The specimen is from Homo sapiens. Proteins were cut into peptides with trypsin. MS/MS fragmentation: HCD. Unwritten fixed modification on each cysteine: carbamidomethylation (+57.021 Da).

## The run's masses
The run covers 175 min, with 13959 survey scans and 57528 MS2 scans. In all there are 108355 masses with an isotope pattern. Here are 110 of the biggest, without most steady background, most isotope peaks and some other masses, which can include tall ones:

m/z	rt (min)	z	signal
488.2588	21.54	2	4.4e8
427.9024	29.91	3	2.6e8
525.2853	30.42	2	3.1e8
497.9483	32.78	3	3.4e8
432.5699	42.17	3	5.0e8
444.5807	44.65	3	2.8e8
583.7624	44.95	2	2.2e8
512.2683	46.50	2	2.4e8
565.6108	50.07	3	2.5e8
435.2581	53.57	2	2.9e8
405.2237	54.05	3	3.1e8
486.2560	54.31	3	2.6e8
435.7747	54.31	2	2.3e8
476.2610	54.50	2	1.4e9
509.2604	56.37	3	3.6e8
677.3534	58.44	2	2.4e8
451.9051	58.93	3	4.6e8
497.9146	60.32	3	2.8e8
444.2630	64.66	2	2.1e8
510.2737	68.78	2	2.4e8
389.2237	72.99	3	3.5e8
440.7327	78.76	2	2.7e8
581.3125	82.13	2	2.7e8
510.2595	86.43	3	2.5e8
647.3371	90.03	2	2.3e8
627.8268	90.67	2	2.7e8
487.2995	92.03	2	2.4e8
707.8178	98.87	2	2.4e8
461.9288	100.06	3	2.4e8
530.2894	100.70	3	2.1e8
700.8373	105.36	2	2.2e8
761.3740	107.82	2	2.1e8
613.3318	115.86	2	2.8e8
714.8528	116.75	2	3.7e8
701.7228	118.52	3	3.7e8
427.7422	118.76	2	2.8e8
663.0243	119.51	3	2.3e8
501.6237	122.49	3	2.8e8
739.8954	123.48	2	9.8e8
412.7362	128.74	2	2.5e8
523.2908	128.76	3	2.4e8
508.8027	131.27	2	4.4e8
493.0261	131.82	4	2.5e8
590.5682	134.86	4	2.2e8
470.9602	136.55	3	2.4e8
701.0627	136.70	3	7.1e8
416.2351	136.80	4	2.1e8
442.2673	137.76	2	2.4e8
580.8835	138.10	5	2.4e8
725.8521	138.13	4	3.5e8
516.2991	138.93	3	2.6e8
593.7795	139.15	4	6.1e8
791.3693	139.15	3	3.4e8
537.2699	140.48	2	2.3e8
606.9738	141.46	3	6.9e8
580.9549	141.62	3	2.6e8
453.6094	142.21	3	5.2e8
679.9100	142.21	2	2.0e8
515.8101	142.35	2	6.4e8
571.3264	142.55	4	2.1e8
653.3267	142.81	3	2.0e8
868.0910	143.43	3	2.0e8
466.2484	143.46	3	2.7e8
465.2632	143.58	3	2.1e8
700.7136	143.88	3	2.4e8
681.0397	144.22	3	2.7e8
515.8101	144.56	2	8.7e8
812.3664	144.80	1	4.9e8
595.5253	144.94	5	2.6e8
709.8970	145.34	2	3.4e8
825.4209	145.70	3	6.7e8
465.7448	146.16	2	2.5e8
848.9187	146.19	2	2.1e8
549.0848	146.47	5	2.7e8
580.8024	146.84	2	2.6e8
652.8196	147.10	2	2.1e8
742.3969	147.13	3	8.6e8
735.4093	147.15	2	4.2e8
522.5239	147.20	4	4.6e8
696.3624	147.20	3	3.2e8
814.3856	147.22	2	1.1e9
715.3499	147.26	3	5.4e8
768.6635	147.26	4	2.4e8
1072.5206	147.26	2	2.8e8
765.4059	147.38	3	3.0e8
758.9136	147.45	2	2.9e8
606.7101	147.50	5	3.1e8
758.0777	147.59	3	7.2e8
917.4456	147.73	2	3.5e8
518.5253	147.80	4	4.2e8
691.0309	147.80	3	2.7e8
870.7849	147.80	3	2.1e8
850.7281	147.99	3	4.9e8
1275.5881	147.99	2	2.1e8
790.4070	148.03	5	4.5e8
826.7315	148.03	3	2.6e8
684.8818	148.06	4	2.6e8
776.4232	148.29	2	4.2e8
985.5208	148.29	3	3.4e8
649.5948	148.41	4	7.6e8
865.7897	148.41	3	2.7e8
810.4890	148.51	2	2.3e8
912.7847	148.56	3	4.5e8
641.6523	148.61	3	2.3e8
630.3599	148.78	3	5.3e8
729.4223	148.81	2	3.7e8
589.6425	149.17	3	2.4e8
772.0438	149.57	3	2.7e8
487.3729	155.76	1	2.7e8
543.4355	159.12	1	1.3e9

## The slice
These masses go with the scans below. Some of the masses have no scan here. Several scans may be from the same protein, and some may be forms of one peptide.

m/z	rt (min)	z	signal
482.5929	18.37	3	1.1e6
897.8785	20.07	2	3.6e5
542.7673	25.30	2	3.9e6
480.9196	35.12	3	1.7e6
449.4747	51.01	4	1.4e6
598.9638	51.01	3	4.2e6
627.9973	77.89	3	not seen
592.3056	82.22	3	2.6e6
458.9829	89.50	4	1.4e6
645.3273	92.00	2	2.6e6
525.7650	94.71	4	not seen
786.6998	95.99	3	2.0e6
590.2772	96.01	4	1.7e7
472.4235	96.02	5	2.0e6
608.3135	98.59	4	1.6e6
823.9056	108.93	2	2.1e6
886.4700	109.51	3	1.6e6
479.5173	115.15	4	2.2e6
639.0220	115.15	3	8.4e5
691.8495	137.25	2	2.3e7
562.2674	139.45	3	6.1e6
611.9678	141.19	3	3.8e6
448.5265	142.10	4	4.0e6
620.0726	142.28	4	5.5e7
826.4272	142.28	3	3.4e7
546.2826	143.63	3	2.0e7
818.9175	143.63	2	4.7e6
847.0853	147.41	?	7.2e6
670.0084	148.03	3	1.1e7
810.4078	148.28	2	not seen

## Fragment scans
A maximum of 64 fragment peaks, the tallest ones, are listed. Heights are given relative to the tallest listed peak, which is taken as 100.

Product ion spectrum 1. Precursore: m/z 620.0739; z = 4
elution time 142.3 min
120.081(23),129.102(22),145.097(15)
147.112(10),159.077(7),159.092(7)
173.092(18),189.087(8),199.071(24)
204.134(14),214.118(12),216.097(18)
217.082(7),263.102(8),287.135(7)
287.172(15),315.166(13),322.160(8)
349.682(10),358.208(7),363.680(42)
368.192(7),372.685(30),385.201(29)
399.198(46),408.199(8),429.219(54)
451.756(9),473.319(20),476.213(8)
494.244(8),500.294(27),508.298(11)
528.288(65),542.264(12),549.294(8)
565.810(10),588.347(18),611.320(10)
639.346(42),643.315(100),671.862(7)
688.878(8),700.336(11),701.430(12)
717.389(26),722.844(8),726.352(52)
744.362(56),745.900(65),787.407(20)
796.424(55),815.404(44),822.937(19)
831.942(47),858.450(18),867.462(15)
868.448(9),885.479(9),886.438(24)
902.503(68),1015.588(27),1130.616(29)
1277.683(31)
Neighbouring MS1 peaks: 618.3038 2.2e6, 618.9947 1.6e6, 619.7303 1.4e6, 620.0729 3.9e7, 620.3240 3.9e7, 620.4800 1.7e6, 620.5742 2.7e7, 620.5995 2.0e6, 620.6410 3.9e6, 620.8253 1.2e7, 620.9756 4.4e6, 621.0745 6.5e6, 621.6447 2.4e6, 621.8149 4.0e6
Match: RGTGGVDTAATGGVFDISNLDRLGK - 0.99
Source protein: Creatine kinase U-type, mitochondrial (CKMT1A, P12532)
Ions assigned: 147.112: y1, 204.134: y2, 473.319: y4, 588.347: y5, 701.430: y6, 902.503: y8, 451.756: y8++, 1015.588: y9, 508.298: y9++, 1130.616: y10, 565.810: y10++, 1277.683: y11, 639.346: y11++, 688.878: y12++, 717.389: y13++, 745.900: y14++, 796.424: y15++, 831.942: y16++, 867.462: y17++, 429.219: b5, 528.288: b6, 643.315: b7, 322.160: b7++, 744.362: b8, 372.685: b8++, 815.404: b9, 408.199: b9++, 886.438: b10, 494.244: b11++, 129.102: y1-H2O, 885.479: y8-NH3, 822.937: y16-H2O++, 858.450: y17-H2O++, 726.352: b8-H2O, 363.680: b8-H2O++, 399.198: b9-H2O++, 542.264: b13-H2O++, 722.844: b16-H2O++, 500.294: a6, 787.407: a9, 145.097: int TA-CO, 159.077: int GT, 173.092: int TA, 189.087: int DT-CO, 199.071: int DT-H2O, 214.118: int GGV, 216.097: int GTG, 217.082: int DT, 263.102: int FD, 287.135: int ATGG, 315.166: int ISN, 120.081: immonium F

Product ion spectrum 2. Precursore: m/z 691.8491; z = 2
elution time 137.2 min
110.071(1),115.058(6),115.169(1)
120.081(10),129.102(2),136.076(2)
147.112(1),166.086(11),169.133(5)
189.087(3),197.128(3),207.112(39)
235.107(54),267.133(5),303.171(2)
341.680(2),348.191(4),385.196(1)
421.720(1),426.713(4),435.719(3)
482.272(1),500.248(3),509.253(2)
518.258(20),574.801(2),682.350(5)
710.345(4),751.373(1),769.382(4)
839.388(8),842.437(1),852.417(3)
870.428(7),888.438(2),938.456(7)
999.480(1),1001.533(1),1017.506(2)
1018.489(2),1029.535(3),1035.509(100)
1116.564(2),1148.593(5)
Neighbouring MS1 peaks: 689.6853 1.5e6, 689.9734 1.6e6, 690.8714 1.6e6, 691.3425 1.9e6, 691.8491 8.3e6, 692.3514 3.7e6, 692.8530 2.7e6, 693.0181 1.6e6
Match: SFIPVERAESTF - 0.99
Source protein: Acyl-coenzyme A thioesterase 1 (ACOT1, Q86TX2) (or a close relative)
Ions assigned: 166.086: y1, 267.133: y2, 710.345: y6, 839.388: y7, 938.456: y8, 1035.509: y9, 518.258: y9++, 1148.593: y10, 574.801: y10++, 235.107: b2, 348.191: b3, 1029.535: b9, 1116.564: b10, 1017.506: y9-H2O, 1018.489: y9-NH3, 509.253: y9-H2O++, 207.112: a2, 1001.533: a9, 169.133: int PV-CO, 189.087: int ST, 197.128: int PV, 482.272: int PVER, 682.350: int PVERAE, 120.081: immonium F

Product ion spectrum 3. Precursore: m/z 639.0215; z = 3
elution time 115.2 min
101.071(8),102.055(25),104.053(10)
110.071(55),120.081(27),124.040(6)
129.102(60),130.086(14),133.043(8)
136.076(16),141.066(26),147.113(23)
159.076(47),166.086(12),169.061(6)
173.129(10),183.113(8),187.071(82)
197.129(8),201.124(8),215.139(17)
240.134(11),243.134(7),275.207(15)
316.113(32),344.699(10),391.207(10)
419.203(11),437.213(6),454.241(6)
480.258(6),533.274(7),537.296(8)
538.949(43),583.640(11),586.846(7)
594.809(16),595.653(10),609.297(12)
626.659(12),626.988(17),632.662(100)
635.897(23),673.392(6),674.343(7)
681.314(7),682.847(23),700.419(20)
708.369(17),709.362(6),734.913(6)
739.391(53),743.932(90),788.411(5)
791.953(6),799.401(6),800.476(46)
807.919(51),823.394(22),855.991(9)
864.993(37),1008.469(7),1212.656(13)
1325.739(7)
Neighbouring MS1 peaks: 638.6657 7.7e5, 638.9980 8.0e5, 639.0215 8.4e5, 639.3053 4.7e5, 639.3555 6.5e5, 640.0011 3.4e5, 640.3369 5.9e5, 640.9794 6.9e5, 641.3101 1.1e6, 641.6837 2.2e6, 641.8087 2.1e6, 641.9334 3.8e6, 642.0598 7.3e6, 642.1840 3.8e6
Match: GEELSEANVRLSLLEKK - 0.90
Source protein: Dynactin subunit 1 (DCTN1, Q14203)
Ions assigned: 147.113: y1, 275.207: y2, 635.897: y11++, 700.419: y12++, 743.932: y13++, 800.476: y14++, 864.993: y15++, 187.071: b2, 316.113: b3, 129.102: y1-H2O, 130.086: y1-NH3, 855.991: y15-H2O++, 169.061: b2-H2O, 159.076: a2, 102.055: immonium E

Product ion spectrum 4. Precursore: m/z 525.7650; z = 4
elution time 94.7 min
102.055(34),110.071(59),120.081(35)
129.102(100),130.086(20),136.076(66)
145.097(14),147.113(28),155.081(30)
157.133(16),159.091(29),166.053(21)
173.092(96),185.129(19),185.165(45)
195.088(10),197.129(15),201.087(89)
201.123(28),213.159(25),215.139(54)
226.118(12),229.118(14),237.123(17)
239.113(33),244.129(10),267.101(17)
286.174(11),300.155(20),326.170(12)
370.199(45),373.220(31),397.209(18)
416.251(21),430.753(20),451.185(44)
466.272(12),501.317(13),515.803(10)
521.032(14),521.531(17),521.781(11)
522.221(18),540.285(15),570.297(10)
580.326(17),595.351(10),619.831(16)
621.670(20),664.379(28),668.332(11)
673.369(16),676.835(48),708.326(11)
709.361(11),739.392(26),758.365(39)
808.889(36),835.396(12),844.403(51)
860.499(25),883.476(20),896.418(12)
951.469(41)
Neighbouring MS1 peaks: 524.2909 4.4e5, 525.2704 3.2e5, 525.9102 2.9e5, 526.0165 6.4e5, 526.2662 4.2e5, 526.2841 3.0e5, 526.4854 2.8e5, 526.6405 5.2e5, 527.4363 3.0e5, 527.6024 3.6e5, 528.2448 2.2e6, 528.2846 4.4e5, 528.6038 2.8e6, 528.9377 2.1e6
Match: AEVLATYGTDKPDTRFGMK - 0.99
Source protein: Aspartate--tRNA ligase, mitochondrial (DARS2, Q6PI48)
Ions assigned: 147.113: y1, 739.392: y6, 370.199: y6++, 951.469: y8, 540.285: y9++, 676.835: y12++, 758.365: y13++, 808.889: y14++, 844.403: y15++, 201.087: b2, 300.155: b3, 129.102: y1-H2O, 130.086: y1-NH3, 835.396: y15-H2O++, 173.092: a2, 157.133: int LA-CO, 185.129: int LA, 185.165: int VL-CO, 201.123: int EV-CO, 213.159: int VL, 229.118: int EV, 244.129: int DK, 286.174: int LAT, 102.055: immonium E, 120.081: immonium F, 136.076: immonium Y

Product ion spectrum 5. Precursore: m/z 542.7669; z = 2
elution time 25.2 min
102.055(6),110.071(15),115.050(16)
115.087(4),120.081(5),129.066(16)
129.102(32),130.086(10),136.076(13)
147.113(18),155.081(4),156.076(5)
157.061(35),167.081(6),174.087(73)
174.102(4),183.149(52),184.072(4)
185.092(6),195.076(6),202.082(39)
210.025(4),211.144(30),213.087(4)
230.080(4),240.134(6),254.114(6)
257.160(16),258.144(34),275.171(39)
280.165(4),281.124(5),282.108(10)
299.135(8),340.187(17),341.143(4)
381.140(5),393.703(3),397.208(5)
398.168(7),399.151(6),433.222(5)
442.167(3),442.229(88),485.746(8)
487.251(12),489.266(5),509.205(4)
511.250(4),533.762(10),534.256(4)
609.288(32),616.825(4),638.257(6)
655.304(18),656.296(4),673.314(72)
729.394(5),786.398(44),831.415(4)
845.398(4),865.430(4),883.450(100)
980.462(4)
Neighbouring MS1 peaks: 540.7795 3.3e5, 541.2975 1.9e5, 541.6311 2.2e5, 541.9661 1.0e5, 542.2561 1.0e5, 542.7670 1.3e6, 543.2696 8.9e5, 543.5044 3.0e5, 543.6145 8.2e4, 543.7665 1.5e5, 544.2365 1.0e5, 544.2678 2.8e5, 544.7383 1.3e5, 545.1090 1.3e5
Match: NSPLEGPDQK - 0.99
Source protein: Acyl-coenzyme A thioesterase 1 (ACOT1, Q86TX2) (or a close relative)
Ions assigned: 147.113: y1, 275.171: y2, 487.251: y4, 673.314: y6, 786.398: y7, 393.703: y7++, 883.450: y8, 442.229: y8++, 485.746: y9++, 202.082: b2, 299.135: b3, 129.102: y1-H2O, 130.086: y1-NH3, 257.160: y2-H2O, 258.144: y2-NH3, 655.304: y6-H2O, 433.222: y8-H2O++, 184.072: b2-H2O, 281.124: b3-H2O, 282.108: b3-NH3, 174.087: a2, 533.762: precursor-H2O++, 534.256: precursor-NH3++, 155.081: int GP, 167.081: int SP-H2O, 183.149: int PL-CO, 185.092: int SP, 211.144: int PL, 213.087: int PD, 340.187: int PLE, 341.143: int PDQ, 397.208: int PLEG, 398.168: int GPDQ, 399.151: int EGPD, 609.288: int PLEGPD, 102.055: immonium E

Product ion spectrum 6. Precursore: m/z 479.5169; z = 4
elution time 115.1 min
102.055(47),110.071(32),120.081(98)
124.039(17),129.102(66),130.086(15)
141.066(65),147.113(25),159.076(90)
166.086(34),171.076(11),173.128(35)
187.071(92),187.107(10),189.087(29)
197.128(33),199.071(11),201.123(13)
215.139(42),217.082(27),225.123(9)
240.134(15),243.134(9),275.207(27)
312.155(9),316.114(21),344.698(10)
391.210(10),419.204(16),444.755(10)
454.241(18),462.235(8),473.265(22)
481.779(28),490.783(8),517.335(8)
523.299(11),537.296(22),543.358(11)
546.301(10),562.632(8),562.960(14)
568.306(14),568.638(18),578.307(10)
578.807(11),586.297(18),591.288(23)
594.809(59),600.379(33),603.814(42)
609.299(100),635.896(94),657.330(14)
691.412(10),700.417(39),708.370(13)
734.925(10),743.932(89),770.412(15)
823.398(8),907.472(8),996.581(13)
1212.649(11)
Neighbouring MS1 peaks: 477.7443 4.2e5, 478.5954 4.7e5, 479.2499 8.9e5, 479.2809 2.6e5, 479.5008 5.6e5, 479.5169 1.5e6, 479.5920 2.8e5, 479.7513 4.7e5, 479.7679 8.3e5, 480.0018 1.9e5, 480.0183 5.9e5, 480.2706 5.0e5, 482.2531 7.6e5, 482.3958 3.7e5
The same neutral mass as scan 3, in a different charge state and at about the same time. Shared peaks include scan 3's b2, b3, y1, y2, y11++, y12++ and y13++.
Match: GEELSEANVRLSLLEKK - 0.99
Source protein: Dynactin subunit 1 (DCTN1, Q14203)
Ions assigned: 147.113: y1, 275.207: y2, 517.335: y4, 543.358: y9++, 600.379: y10++, 635.896: y11++, 700.417: y12++, 743.932: y13++, 187.071: b2, 316.114: b3, 129.102: y1-H2O, 130.086: y1-NH3, 691.412: y12-H2O++, 734.925: y13-H2O++, 591.288: b11-NH3++, 159.076: a2, 102.055: immonium E

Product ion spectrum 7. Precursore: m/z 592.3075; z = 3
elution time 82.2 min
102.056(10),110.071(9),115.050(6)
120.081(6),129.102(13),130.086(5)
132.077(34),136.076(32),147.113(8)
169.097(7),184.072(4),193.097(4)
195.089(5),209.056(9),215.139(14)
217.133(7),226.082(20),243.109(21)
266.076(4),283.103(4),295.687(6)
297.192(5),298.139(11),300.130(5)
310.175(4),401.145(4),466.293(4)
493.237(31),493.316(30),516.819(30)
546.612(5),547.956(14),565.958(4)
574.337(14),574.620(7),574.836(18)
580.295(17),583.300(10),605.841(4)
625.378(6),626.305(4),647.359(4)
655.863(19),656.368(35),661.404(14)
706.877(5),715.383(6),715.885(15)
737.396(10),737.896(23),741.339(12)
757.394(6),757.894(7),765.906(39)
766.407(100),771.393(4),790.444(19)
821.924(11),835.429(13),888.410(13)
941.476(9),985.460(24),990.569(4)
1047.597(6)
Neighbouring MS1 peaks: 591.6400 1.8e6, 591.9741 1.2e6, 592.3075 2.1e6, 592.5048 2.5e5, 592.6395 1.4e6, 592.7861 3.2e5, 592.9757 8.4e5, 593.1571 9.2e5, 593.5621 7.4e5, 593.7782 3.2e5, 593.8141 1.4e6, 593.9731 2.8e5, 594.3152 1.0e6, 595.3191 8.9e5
Match: KPAPVPAEPFDNTTYK - 0.99
Source protein: NADH dehydrogenase [ubiquinone] flavoprotein 3, mitochondrial (NDUFV3, P56181)
Ions assigned: 147.113: y1, 310.175: y2, 741.339: y6, 888.410: y7, 985.460: y8, 493.237: y8++, 297.192: b3, 493.316: b5, 295.687: b6++, 661.404: b7, 790.444: b8, 129.102: y1-H2O, 130.086: y1-NH3, 298.139: int PAE, 102.056: immonium E, 120.081: immonium F, 136.076: immonium Y

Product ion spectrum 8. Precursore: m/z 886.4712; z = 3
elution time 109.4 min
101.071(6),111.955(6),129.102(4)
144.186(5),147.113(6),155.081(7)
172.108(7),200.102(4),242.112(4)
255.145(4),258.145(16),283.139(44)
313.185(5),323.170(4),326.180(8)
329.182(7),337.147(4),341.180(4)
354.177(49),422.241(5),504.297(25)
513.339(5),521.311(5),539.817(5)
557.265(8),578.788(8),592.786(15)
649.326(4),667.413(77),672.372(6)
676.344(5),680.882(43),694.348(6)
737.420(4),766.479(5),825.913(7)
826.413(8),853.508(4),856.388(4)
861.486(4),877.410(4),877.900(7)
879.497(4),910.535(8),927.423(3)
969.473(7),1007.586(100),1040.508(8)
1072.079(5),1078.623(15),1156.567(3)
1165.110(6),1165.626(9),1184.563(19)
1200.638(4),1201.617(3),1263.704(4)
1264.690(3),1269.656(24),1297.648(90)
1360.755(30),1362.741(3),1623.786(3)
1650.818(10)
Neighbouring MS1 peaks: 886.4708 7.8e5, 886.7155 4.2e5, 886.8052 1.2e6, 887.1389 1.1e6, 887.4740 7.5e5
Match: SGIAGEEQQRGAIPGQAPGSVPGPGLVK - 0.99
Source protein: Dynactin subunit 1 (DCTN1, Q14203)
Ions assigned: 147.113: y1, 513.339: y5, 667.413: y7, 766.479: y8, 853.508: y9, 910.535: y10, 1007.586: y11, 504.297: y11++, 1078.623: y12, 539.817: y12++, 1263.704: y14, 1360.755: y15, 680.882: y15++, 737.420: y16++, 879.497: y19++, 1072.079: y22++, 1165.110: y24++, 1200.638: y25++, 258.145: b3, 329.182: b4, 557.265: b11++, 1184.563: b12, 592.786: b12++, 1297.648: b13, 649.326: b13++, 1650.818: b17, 825.913: b17++, 129.102: y1-H2O, 672.372: y15-NH3++, 1156.567: a12, 1269.656: a13, 155.081: int PG, 172.108: int QA-CO, 200.102: int QA, 242.112: int PGS, 283.139: int PGQ, 341.180: int PGSV, 354.177: int PGQA, 422.241: int PGPGL, 521.311: int PGPGLV, 101.071: immonium Q, 826.413: b17++ iso1

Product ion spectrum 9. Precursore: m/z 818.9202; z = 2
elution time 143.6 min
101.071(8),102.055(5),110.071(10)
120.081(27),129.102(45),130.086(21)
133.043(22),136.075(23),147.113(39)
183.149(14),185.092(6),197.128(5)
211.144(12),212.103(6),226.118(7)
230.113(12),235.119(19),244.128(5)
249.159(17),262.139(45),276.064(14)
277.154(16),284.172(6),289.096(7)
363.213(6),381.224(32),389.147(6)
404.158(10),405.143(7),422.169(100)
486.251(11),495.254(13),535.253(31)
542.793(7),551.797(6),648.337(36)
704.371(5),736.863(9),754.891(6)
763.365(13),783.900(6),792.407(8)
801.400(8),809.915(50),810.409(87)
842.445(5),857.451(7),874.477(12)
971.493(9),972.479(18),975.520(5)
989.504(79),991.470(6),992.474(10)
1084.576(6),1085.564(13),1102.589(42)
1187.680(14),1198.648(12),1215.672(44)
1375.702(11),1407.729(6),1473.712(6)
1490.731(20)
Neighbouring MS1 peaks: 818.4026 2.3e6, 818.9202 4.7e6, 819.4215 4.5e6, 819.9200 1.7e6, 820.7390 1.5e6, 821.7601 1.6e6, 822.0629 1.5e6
Match: QTFERLVDIICDK - 0.99
Source protein: Ras-related protein Rab-3C (RAB3C, Q96E17)
Ions assigned: 147.113: y1, 262.139: y2, 422.169: y3, 535.253: y4, 648.337: y5, 763.365: y6, 975.520: y8, 1407.729: y11, 704.371: y11++, 754.891: y12++, 230.113: b2, 874.477: b7, 989.504: b8, 495.254: b8++, 1102.589: b9, 551.797: b9++, 1215.672: b10, 1375.702: b11, 1490.731: b12, 129.102: y1-H2O, 130.086: y1-NH3, 244.128: y2-H2O, 404.158: y3-H2O, 405.143: y3-NH3, 212.103: b2-H2O, 857.451: b7-NH3, 971.493: b8-H2O, 972.479: b8-NH3, 486.251: b8-H2O++, 1084.576: b9-H2O, 1085.564: b9-NH3, 542.793: b9-H2O++, 1198.648: b10-NH3, 1473.712: b12-NH3, 736.863: b12-H2O++, 101.071: a1, 1187.680: a10, 809.915: precursor-H2O++, 810.409: precursor-NH3++, 276.064: int CD, 389.147: int ICD, 102.055: immonium E, 120.081: immonium F, 133.043: immonium C(cam)

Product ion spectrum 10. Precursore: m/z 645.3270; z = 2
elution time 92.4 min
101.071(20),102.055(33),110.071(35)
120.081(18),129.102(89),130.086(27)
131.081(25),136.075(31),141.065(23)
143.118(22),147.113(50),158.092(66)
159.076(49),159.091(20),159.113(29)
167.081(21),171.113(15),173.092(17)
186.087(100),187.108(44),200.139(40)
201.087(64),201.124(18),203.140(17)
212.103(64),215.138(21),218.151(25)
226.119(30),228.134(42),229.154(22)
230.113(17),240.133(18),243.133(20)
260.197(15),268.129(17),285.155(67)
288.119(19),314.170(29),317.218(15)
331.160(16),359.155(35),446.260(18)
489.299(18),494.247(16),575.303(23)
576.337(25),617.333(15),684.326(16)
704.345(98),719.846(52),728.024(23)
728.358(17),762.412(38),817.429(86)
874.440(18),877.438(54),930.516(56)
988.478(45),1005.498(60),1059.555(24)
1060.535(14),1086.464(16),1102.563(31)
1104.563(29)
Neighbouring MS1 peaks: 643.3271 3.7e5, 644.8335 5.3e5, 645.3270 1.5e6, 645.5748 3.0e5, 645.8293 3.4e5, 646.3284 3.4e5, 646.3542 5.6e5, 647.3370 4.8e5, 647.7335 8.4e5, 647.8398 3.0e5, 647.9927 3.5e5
Match: NAVQDWSTQIK - 0.99
Source protein: Ras-related protein Rab-3C (RAB3C, Q96E17) (or a close relative)
Ions assigned: 147.113: y1, 260.197: y2, 489.299: y4, 576.337: y5, 762.412: y6, 877.438: y7, 1005.498: y8, 1104.563: y9, 186.087: b2, 285.155: b3, 129.102: y1-H2O, 130.086: y1-NH3, 988.478: y8-NH3, 494.247: y8-H2O++, 268.129: b3-NH3, 158.092: a2, 101.071: immonium Q, 159.091: immonium W

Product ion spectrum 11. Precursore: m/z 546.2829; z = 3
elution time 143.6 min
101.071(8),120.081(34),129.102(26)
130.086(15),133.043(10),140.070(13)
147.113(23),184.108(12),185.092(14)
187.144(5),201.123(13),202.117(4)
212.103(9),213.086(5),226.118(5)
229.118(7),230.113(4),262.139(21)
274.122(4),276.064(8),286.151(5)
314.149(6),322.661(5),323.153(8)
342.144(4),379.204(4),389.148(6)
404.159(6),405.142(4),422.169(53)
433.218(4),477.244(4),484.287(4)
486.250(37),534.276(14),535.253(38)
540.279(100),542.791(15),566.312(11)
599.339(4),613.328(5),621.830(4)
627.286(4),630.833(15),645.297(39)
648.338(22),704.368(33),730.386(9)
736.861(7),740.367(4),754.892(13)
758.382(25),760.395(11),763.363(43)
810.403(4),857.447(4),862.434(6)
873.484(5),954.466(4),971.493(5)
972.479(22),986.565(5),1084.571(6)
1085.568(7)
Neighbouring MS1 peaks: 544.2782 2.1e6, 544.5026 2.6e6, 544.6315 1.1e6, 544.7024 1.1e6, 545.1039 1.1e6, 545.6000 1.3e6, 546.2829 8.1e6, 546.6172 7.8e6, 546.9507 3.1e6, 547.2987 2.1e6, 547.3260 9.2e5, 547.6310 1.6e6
The same neutral mass as scan 9, in a different charge state and at about the same time. The peaks in common include scan 9's y1, y2, y3, y4, y5, y6, y11++ and y12++.
Match: QTFERLVDIICDK - 0.99
Source protein: Ras-related protein Rab-3C (RAB3C, Q96E17)
Ions assigned: 147.113: y1, 262.139: y2, 422.169: y3, 535.253: y4, 648.338: y5, 763.363: y6, 862.434: y7, 566.312: y9++, 630.833: y10++, 704.368: y11++, 754.892: y12++, 230.113: b2, 129.102: y1-H2O, 130.086: y1-NH3, 404.159: y3-H2O, 405.142: y3-NH3, 621.830: y10-H2O++, 212.103: b2-H2O, 213.086: b2-NH3, 645.297: b5-NH3, 322.661: b5-H2O++, 323.153: b5-NH3++, 758.382: b6-NH3, 379.204: b6-H2O++, 857.447: b7-NH3, 971.493: b8-H2O, 972.479: b8-NH3, 486.250: b8-H2O++, 1084.571: b9-H2O, 1085.568: b9-NH3, 542.791: b9-H2O++, 599.339: b10-H2O++, 736.861: b12-H2O++, 101.071: a1, 202.117: a2, 540.279: precursor-H2O+++, 201.123: int DI-CO, 229.118: int DI, 274.122: int IC, 276.064: int CD, 286.151: int ER, 389.148: int ICD, 433.218: int FER, 484.287: int RLVD, 120.081: immonium F, 133.043: immonium C(cam)

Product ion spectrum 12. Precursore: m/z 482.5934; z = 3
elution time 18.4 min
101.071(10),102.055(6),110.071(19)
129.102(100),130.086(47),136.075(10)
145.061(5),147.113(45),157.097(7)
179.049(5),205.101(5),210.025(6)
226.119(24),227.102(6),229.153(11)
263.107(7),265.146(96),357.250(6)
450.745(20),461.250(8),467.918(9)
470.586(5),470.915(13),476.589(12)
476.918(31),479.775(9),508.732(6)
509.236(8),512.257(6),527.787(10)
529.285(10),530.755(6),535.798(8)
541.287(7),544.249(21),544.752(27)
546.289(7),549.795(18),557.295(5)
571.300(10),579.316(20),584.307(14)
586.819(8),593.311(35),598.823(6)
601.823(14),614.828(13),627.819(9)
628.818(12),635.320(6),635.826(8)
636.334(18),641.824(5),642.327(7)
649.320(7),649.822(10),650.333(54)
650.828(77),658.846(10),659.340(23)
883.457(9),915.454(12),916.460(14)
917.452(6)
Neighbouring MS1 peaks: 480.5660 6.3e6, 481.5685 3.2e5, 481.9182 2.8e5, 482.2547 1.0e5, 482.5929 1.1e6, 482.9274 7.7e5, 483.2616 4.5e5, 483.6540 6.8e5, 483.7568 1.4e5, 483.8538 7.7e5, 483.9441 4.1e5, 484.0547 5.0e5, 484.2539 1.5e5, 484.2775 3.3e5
Match: TMRQRLNPTSNK - 0.90
Source protein: Tight junction protein 2 (TJP2, Q9UDY2)
Ions assigned: 147.113: y1, 546.289: y5, 450.745: b7++, 549.795: b9++, 593.311: b10++, 650.333: b11++, 129.102: y1-H2O, 130.086: y1-NH3, 642.327: y6-H2O, 598.823: y10-NH3++, 883.457: b7-NH3, 541.287: b9-NH3++, 584.307: b10-H2O++, 641.824: b11-NH3++, 205.101: a2, 476.589: precursor-H2O+++, 476.918: precursor-NH3+++, 101.071: immonium Q

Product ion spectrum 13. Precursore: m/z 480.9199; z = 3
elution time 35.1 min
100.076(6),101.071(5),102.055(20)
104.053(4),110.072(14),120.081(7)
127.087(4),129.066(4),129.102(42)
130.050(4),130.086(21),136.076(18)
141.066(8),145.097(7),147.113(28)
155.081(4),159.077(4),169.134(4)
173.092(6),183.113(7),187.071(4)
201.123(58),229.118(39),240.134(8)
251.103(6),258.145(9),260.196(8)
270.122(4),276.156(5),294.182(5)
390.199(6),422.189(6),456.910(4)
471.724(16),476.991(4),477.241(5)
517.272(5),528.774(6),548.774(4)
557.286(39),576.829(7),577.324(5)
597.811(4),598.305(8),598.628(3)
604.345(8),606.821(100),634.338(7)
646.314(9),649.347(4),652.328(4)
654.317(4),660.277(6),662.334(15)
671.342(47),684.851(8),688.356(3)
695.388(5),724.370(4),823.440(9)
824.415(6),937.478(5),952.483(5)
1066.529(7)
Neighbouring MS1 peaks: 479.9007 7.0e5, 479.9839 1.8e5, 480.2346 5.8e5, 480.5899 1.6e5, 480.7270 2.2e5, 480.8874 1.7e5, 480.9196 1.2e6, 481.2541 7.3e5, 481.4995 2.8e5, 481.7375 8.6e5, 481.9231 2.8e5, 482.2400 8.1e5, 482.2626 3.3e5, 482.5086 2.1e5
Match: VEVGPRDGLQNEK - 0.99
Source protein: Hydroxymethylglutaryl-CoA lyase, mitochondrial (HMGCL, P35914) (or a close relative)
Ions assigned: 147.113: y1, 276.156: y2, 390.199: y3, 688.356: y6, 528.774: y9++, 557.286: y10++, 606.821: y11++, 671.342: y12++, 229.118: b2, 129.102: y1-H2O, 130.086: y1-NH3, 258.145: y2-H2O, 548.774: y10-NH3++, 597.811: y11-H2O++, 598.305: y11-NH3++, 662.334: y12-H2O++, 517.272: b10-H2O++, 201.123: a2, 127.087: int GP-CO, 155.081: int GP, 101.071: immonium Q, 102.055: immonium E

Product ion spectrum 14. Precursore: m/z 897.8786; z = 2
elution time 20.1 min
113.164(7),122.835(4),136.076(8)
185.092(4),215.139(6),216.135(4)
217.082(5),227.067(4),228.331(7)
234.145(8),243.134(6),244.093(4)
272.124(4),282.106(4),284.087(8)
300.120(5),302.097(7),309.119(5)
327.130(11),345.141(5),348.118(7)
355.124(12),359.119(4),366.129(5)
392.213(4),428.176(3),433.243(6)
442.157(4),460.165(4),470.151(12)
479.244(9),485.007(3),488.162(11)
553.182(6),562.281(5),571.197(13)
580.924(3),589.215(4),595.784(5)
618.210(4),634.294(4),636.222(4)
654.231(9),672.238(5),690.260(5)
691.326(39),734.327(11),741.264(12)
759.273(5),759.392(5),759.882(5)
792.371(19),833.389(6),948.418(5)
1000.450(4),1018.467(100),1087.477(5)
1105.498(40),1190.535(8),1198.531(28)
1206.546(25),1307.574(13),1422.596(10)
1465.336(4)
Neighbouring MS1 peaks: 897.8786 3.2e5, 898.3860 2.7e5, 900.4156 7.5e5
Match: EDGADTTSPETPDSSASK - 0.99
Source protein: Dynactin subunit 1 (DCTN1, Q14203)
Ions assigned: 234.145: y2, 392.213: y4, 479.244: y5, 691.326: y7, 792.371: y8, 1018.467: y10, 1105.498: y11, 1206.546: y12, 1307.574: y13, 302.097: b3, 488.162: b5, 589.215: b6, 690.260: b7, 216.135: y2-H2O, 1000.450: y10-H2O, 1087.477: y11-H2O, 227.067: b2-H2O, 284.087: b3-H2O, 355.124: b4-H2O, 470.151: b5-H2O, 571.197: b6-H2O, 672.238: b7-H2O, 759.273: b8-H2O, 217.082: a2, 460.165: a5, 185.092: int SP, 244.093: int DGA, 282.106: int PDS-H2O, 300.120: int PDS, 345.141: int GADT, 359.119: int DGAD

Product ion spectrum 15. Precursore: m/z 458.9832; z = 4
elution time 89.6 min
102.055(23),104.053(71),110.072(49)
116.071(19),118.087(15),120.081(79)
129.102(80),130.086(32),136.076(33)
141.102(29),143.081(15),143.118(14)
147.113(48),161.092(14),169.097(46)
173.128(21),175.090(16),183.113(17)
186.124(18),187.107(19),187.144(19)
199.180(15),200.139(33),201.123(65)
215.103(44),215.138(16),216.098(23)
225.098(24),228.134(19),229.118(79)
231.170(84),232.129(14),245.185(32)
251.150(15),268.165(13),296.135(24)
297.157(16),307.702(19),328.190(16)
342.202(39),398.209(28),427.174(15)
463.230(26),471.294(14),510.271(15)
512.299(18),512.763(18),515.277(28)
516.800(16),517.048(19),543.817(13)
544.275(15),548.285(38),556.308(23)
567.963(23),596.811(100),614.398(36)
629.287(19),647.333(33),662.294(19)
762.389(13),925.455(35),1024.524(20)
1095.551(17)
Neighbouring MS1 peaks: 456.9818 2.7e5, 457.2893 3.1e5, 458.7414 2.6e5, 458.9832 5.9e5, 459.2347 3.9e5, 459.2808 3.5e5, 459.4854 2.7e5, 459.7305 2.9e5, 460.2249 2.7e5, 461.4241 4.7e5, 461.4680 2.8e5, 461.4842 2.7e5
Match: MASHLTPAVYARLCDK - 0.99
Source protein: Creatine kinase U-type, mitochondrial (CKMT1A, P12532)
Ions assigned: 147.113: y1, 762.389: y6, 925.455: y7, 463.230: y7++, 1024.524: y8, 512.763: y8++, 1095.551: y9, 548.285: y9++, 596.811: y10++, 398.209: y10+++, 647.333: y11++, 515.277: y13+++, 567.963: y15+++, 427.174: b4, 129.102: y1-H2O, 130.086: y1-NH3, 175.090: a2, 268.165: int PAV, 296.135: int ASH, 104.053: immonium M, 110.072: immonium H, 136.076: immonium Y

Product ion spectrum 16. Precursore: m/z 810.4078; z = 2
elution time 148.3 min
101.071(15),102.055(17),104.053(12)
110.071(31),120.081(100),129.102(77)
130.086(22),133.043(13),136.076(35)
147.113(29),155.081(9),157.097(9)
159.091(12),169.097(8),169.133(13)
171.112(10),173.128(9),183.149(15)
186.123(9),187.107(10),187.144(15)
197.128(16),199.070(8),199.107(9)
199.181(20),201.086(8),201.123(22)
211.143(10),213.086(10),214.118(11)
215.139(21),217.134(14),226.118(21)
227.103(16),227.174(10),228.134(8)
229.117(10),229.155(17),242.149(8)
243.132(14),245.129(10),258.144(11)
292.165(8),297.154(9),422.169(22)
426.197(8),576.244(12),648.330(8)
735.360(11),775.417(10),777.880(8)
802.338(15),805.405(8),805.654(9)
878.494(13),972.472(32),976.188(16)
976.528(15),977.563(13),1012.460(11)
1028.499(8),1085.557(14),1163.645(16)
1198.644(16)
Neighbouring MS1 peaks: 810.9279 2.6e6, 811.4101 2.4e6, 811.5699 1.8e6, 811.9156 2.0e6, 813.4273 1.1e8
Against scan 9, this peptide measures about 17.02 Da lighter. Recurring here: that scan's y1, y3 and y5. Moved by the same mass: that scan's b2 to 213.086, b8 to 972.472, b9 to 1085.557, b10 to 1198.644.
Match: (pyro)-QTFERLVDIICDK - 0.90
Source protein: Ras-related protein Rab-3C (RAB3C, Q96E17)
Ions assigned: 147.113: y1, 422.169: y3, 648.330: y5, 213.086: b2, 972.472: b8, 1085.557: b9, 1198.644: b10, 129.102: y1-H2O, 130.086: y1-NH3, 101.071: immonium Q, 102.055: immonium E, 120.081: immonium F, 133.043: immonium C(cam)

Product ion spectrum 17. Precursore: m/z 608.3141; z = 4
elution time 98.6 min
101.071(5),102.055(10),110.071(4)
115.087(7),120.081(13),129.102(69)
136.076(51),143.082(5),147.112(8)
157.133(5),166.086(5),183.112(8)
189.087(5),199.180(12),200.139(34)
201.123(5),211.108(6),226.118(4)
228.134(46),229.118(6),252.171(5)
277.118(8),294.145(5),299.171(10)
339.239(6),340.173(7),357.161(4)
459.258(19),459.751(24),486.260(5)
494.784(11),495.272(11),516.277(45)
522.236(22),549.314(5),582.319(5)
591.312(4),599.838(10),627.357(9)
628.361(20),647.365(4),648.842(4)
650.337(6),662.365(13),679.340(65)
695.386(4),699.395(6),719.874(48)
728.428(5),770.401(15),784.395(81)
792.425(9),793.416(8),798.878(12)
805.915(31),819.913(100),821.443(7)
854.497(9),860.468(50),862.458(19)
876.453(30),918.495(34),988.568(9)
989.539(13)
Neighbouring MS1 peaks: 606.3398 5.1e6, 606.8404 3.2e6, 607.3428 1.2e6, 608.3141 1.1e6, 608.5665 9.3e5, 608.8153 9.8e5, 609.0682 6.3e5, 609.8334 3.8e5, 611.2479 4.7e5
Match: AAPRTFLRPSPEDEAIYGPNTK - 0.90
Source protein: Tight junction protein 2 (TJP2, Q9UDY2)
Ions assigned: 147.112: y1, 459.258: y4, 516.277: y5, 679.340: y6, 340.173: y6++, 792.425: y7, 143.082: b2, 549.314: b10++, 662.365: b12++, 719.874: b13++, 784.395: b14++, 819.913: b15++, 876.453: b16++, 129.102: y1-H2O, 115.087: a2, 102.055: immonium E, 120.081: immonium F, 136.076: immonium Y

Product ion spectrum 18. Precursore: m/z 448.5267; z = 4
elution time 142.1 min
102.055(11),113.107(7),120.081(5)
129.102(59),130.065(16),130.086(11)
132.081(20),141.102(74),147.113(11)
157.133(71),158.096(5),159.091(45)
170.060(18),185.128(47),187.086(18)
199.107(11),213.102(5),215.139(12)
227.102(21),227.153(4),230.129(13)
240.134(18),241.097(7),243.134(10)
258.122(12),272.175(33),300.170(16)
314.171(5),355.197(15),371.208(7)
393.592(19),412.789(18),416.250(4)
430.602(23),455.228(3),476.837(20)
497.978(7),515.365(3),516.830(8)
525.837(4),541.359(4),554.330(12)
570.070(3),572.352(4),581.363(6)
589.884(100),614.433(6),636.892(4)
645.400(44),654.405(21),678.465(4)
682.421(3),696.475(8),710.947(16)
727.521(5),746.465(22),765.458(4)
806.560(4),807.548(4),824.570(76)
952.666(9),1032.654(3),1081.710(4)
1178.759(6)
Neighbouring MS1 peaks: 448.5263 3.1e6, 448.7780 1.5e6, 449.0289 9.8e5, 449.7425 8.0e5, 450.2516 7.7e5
Match: LWALEPEKPLVRLVK - 0.98
Source protein: Acyl-coenzyme A thioesterase 1 (ACOT1, Q86TX2) (or a close relative)
Ions assigned: 147.113: y1, 515.365: y4, 614.433: y5, 727.521: y6, 824.570: y7, 412.789: y7++, 952.666: y8, 476.837: y8++, 1081.710: y9, 541.359: y9++, 1178.759: y10, 589.884: y10++, 393.592: y10+++, 654.405: y11++, 710.947: y12++, 746.465: y13++, 497.978: y13+++, 300.170: b2, 371.208: b3, 129.102: y1-H2O, 130.086: y1-NH3, 807.548: y7-NH3, 645.400: y11-H2O++, 272.175: a2, 157.133: int AL-CO, 185.128: int AL, 199.107: int EP-CO, 215.139: int LE-CO, 227.102: int EP, 230.129: int WA-CO, 243.134: int LE, 258.122: int WA, 314.171: int ALE, 355.197: int PEK, 678.465: int PLVRLV, 102.055: immonium E, 159.091: immonium W

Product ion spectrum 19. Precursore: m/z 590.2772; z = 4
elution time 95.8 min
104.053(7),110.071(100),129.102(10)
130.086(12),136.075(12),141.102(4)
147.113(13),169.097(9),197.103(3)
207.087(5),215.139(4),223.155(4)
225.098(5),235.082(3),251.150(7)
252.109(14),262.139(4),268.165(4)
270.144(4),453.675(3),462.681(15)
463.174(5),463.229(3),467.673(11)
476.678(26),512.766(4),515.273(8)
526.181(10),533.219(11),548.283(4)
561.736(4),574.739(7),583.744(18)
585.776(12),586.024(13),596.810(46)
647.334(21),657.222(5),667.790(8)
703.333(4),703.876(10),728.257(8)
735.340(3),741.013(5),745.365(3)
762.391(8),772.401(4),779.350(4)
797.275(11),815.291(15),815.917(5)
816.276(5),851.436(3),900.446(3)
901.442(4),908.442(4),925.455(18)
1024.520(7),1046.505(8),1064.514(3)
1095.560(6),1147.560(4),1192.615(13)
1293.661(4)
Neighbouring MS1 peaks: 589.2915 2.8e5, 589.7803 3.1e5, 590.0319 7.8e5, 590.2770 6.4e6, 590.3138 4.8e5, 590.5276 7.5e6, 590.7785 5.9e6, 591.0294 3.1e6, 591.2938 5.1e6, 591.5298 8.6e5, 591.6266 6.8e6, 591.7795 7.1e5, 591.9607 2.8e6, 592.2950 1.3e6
Against scan 15, this peptide measures about 525.18 Da heavier. Shared peaks include scan 15's y7++, y8, y8++, y9, y9++, y10++, y11++ and y13+++.
Match: HNNCMASHLTPAVYARLCDK - 0.99
Source protein: Creatine kinase U-type, mitochondrial (CKMT1A, P12532)
Ions assigned: 147.113: y1, 262.139: y2, 762.391: y6, 925.455: y7, 463.229: y7++, 1024.520: y8, 512.766: y8++, 1095.560: y9, 548.283: y9++, 1192.615: y10, 596.810: y10++, 1293.661: y11, 647.334: y11++, 703.876: y12++, 772.401: y13++, 515.273: y13+++, 815.917: y14++, 851.436: y15++, 741.013: y19+++, 252.109: b2, 526.181: b4, 657.222: b5, 728.257: b6, 815.291: b7, 476.678: b8++, 533.219: b9++, 583.744: b10++, 667.790: b12++, 129.102: y1-H2O, 130.086: y1-NH3, 745.365: y6-NH3, 235.082: b2-NH3, 797.275: b7-H2O, 467.673: b8-H2O++, 574.739: b10-H2O++, 585.776: precursor-H2O++++, 586.024: precursor-NH3++++, 141.102: int PA-CO, 169.097: int PA, 197.103: int SH-CO, 207.087: int SH-H2O, 215.139: int LT, 223.155: int HL-CO, 225.098: int SH, 251.150: int HL, 268.165: int PAV, 270.144: int TPA, 104.053: immonium M, 110.071: immonium H, 136.075: immonium Y

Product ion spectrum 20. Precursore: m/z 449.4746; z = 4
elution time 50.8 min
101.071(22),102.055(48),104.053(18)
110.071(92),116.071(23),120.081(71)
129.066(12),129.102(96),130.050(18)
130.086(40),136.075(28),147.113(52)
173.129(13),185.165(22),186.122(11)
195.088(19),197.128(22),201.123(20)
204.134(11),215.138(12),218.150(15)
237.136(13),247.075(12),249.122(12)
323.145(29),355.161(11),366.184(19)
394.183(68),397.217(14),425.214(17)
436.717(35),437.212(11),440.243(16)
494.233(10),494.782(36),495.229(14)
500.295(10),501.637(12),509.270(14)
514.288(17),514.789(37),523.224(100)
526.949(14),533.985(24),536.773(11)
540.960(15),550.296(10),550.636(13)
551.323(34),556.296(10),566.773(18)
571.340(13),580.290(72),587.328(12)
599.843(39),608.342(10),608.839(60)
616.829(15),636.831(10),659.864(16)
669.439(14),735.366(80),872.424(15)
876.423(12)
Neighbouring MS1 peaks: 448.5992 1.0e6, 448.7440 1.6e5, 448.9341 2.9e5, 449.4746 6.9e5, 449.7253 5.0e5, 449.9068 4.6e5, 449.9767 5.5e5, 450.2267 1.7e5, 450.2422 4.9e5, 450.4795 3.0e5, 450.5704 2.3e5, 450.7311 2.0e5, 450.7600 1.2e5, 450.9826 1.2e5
Match: HGAGAEISTVHPEQYAK - 0.99
Source protein: Phosphatidylinositol 5-phosphate 4-kinase type-2 gamma (PIP4K2C, Q8TBX8)
Ions assigned: 147.113: y1, 218.150: y2, 509.270: y4, 735.366: y6, 872.424: y7, 436.717: y7++, 536.773: y9++, 580.290: y10++, 636.831: y11++, 195.088: b2, 323.145: b4, 394.183: b5, 523.224: b6, 129.102: y1-H2O, 130.086: y1-NH3, 201.123: y2-NH3, 495.229: a6, 129.066: int GA, 237.136: int VH, 355.161: int PEQ, 425.214: int STVH, 101.071: immonium Q, 102.055: immonium E, 110.071: immonium H, 136.075: immonium Y

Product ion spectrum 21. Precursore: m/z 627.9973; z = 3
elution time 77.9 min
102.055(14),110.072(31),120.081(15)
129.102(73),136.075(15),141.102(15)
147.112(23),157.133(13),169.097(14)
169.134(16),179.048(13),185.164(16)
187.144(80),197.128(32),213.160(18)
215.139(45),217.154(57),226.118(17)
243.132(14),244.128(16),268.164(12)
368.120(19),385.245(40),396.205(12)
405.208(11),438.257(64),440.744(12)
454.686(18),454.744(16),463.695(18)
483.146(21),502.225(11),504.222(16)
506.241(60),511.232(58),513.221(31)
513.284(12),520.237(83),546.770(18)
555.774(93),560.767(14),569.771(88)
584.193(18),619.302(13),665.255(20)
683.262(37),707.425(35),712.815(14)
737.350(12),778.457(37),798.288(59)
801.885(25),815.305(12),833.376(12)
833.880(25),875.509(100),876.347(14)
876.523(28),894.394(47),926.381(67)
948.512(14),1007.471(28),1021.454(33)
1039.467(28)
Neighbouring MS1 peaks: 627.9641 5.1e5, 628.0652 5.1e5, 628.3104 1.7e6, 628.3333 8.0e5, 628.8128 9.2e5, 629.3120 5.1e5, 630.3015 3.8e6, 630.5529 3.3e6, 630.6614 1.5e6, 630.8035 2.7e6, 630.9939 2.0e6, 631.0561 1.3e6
Match: LSHEGPGSELPAGALYRK - 0.90
Source protein: Dynactin subunit 1 (DCTN1, Q14203)
Ions assigned: 147.112: y1, 707.425: y6, 778.457: y7, 875.509: y8, 438.257: y8++, 894.394: b9, 1007.471: b10, 129.102: y1-H2O, 226.118: int PAG, 102.055: immonium E, 110.072: immonium H, 136.075: immonium Y

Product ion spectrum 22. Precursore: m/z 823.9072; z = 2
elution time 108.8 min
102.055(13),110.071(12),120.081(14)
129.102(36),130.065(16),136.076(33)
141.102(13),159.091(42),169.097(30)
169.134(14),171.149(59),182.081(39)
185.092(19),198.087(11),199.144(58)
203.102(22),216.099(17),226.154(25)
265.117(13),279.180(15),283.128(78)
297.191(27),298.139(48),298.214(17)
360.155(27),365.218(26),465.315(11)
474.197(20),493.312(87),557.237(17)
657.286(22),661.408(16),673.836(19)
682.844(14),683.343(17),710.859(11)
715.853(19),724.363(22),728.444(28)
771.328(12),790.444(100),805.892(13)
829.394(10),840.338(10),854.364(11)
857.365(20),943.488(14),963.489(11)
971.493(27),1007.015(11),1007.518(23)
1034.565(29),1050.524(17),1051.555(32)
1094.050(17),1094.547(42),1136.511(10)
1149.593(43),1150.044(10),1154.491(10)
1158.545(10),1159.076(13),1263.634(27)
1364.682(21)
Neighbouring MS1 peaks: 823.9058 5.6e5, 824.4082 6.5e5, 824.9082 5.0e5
Against scan 7, this peptide measures about 128.10 Da lighter. The peaks in common include that scan's b3, b5, b7 and b8. Moved by the same mass: scan 7's y8 to 857.365 (y7 here).
Match: KPAPVPAEPFDNTTY - 0.99
Source protein: NADH dehydrogenase [ubiquinone] flavoprotein 3, mitochondrial (NDUFV3, P56181)
Ions assigned: 182.081: y1, 283.128: y2, 857.365: y7, 1154.491: y10, 226.154: b2, 297.191: b3, 493.312: b5, 661.408: b7, 790.444: b8, 1034.565: b10, 1149.593: b11, 1263.634: b12, 1364.682: b13, 682.844: b13++, 265.117: y2-H2O, 840.338: y7-NH3, 279.180: b3-H2O, 673.836: b13-H2O++, 724.363: b14-H2O++, 465.315: a5, 141.102: int PA-CO, 169.097: int PA, 185.092: int TT-H2O, 198.087: int NT-H2O, 203.102: int TT, 216.099: int NT, 298.139: int PAE, 360.155: int PFD, 365.218: int PAPV, 474.197: int PFDN, 657.286: int PAEPFD, 102.055: immonium E, 120.081: immonium F, 136.076: immonium Y, 683.343: b13++ iso1

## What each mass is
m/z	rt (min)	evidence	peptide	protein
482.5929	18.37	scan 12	TMRQRLNPTSNK	TJP2
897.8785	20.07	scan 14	EDGADTTSPETPDSSASK	DCTN1
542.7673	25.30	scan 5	NSPLEGPDQK	ACOT1 (or a close relative)
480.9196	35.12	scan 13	VEVGPRDGLQNEK	HMGCL (or a close relative)
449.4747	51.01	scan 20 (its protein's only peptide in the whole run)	HGAGAEISTVHPEQYAK	PIP4K2C (rests on one peptide)
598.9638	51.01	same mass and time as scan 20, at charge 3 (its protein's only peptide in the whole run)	HGAGAEISTVHPEQYAK	PIP4K2C (rests on one peptide)
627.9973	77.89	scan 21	LSHEGPGSELPAGALYRK	DCTN1
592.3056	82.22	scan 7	KPAPVPAEPFDNTTYK	NDUFV3
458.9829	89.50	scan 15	MASHLTPAVYARLCDK	CKMT1A
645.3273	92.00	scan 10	NAVQDWSTQIK	RAB3C (or a close relative)
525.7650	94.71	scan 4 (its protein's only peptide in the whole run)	AEVLATYGTDKPDTRFGMK	DARS2 (rests on one peptide)
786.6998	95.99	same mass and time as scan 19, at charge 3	HNNCMASHLTPAVYARLCDK	CKMT1A
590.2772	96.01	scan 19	HNNCMASHLTPAVYARLCDK	CKMT1A
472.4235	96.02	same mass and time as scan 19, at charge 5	HNNCMASHLTPAVYARLCDK	CKMT1A
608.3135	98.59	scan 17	AAPRTFLRPSPEDEAIYGPNTK	TJP2
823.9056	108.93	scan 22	KPAPVPAEPFDNTTY	NDUFV3
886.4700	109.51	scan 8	SGIAGEEQQRGAIPGQAPGSVPGPGLVK	DCTN1
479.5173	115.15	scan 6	GEELSEANVRLSLLEKK	DCTN1
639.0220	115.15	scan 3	GEELSEANVRLSLLEKK	DCTN1
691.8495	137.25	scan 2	SFIPVERAESTF	ACOT1 (or a close relative)
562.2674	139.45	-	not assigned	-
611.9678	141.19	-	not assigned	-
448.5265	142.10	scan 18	LWALEPEKPLVRLVK	ACOT1 (or a close relative)
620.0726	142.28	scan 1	RGTGGVDTAATGGVFDISNLDRLGK	CKMT1A
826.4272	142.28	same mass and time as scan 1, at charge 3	RGTGGVDTAATGGVFDISNLDRLGK	CKMT1A
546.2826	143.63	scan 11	QTFERLVDIICDK	RAB3C
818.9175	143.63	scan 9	QTFERLVDIICDK	RAB3C
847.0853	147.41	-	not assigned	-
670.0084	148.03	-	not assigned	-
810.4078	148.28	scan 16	(pyro)-QTFERLVDIICDK	RAB3C

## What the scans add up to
- Scans 1, 15 and 19: 3 peptides of Creatine kinase U-type, mitochondrial (CKMT1A, P12532). These scans cover residues 59-78 and 353-377 of its 417 residues.
- Scans 2, 5 and 18: 3 peptides of Acyl-coenzyme A thioesterase 1 (ACOT1, Q86TX2). These scans cover residues 81-95 and 297-318 of its 421 residues. Each could also come from a close relative.
- Scans 3, 6, 8, 14 and 21: 4 peptides of Dynactin subunit 1 (DCTN1, Q14203). These scans cover residues 98-115, 963-979, 1061-1088 and 1134-1151 of its 1278 residues.
- Scans 7 and 22: 2 peptides of NADH dehydrogenase [ubiquinone] flavoprotein 3, mitochondrial (NDUFV3, P56181). These scans cover residues 57-72 of its 108 residues.
- Scans 9, 10, 11 and 16: 2 peptides of Ras-related protein Rab-3C (RAB3C, Q96E17). These scans cover residues 119-129 and 182-194 of its 227 residues. 1 of the peptides could also come from a close relative.
- Scans 12 and 17: 2 peptides of Tight junction protein 2 (TJP2, Q9UDY2). These scans cover residues 490-511 and 823-834 of its 1190 residues.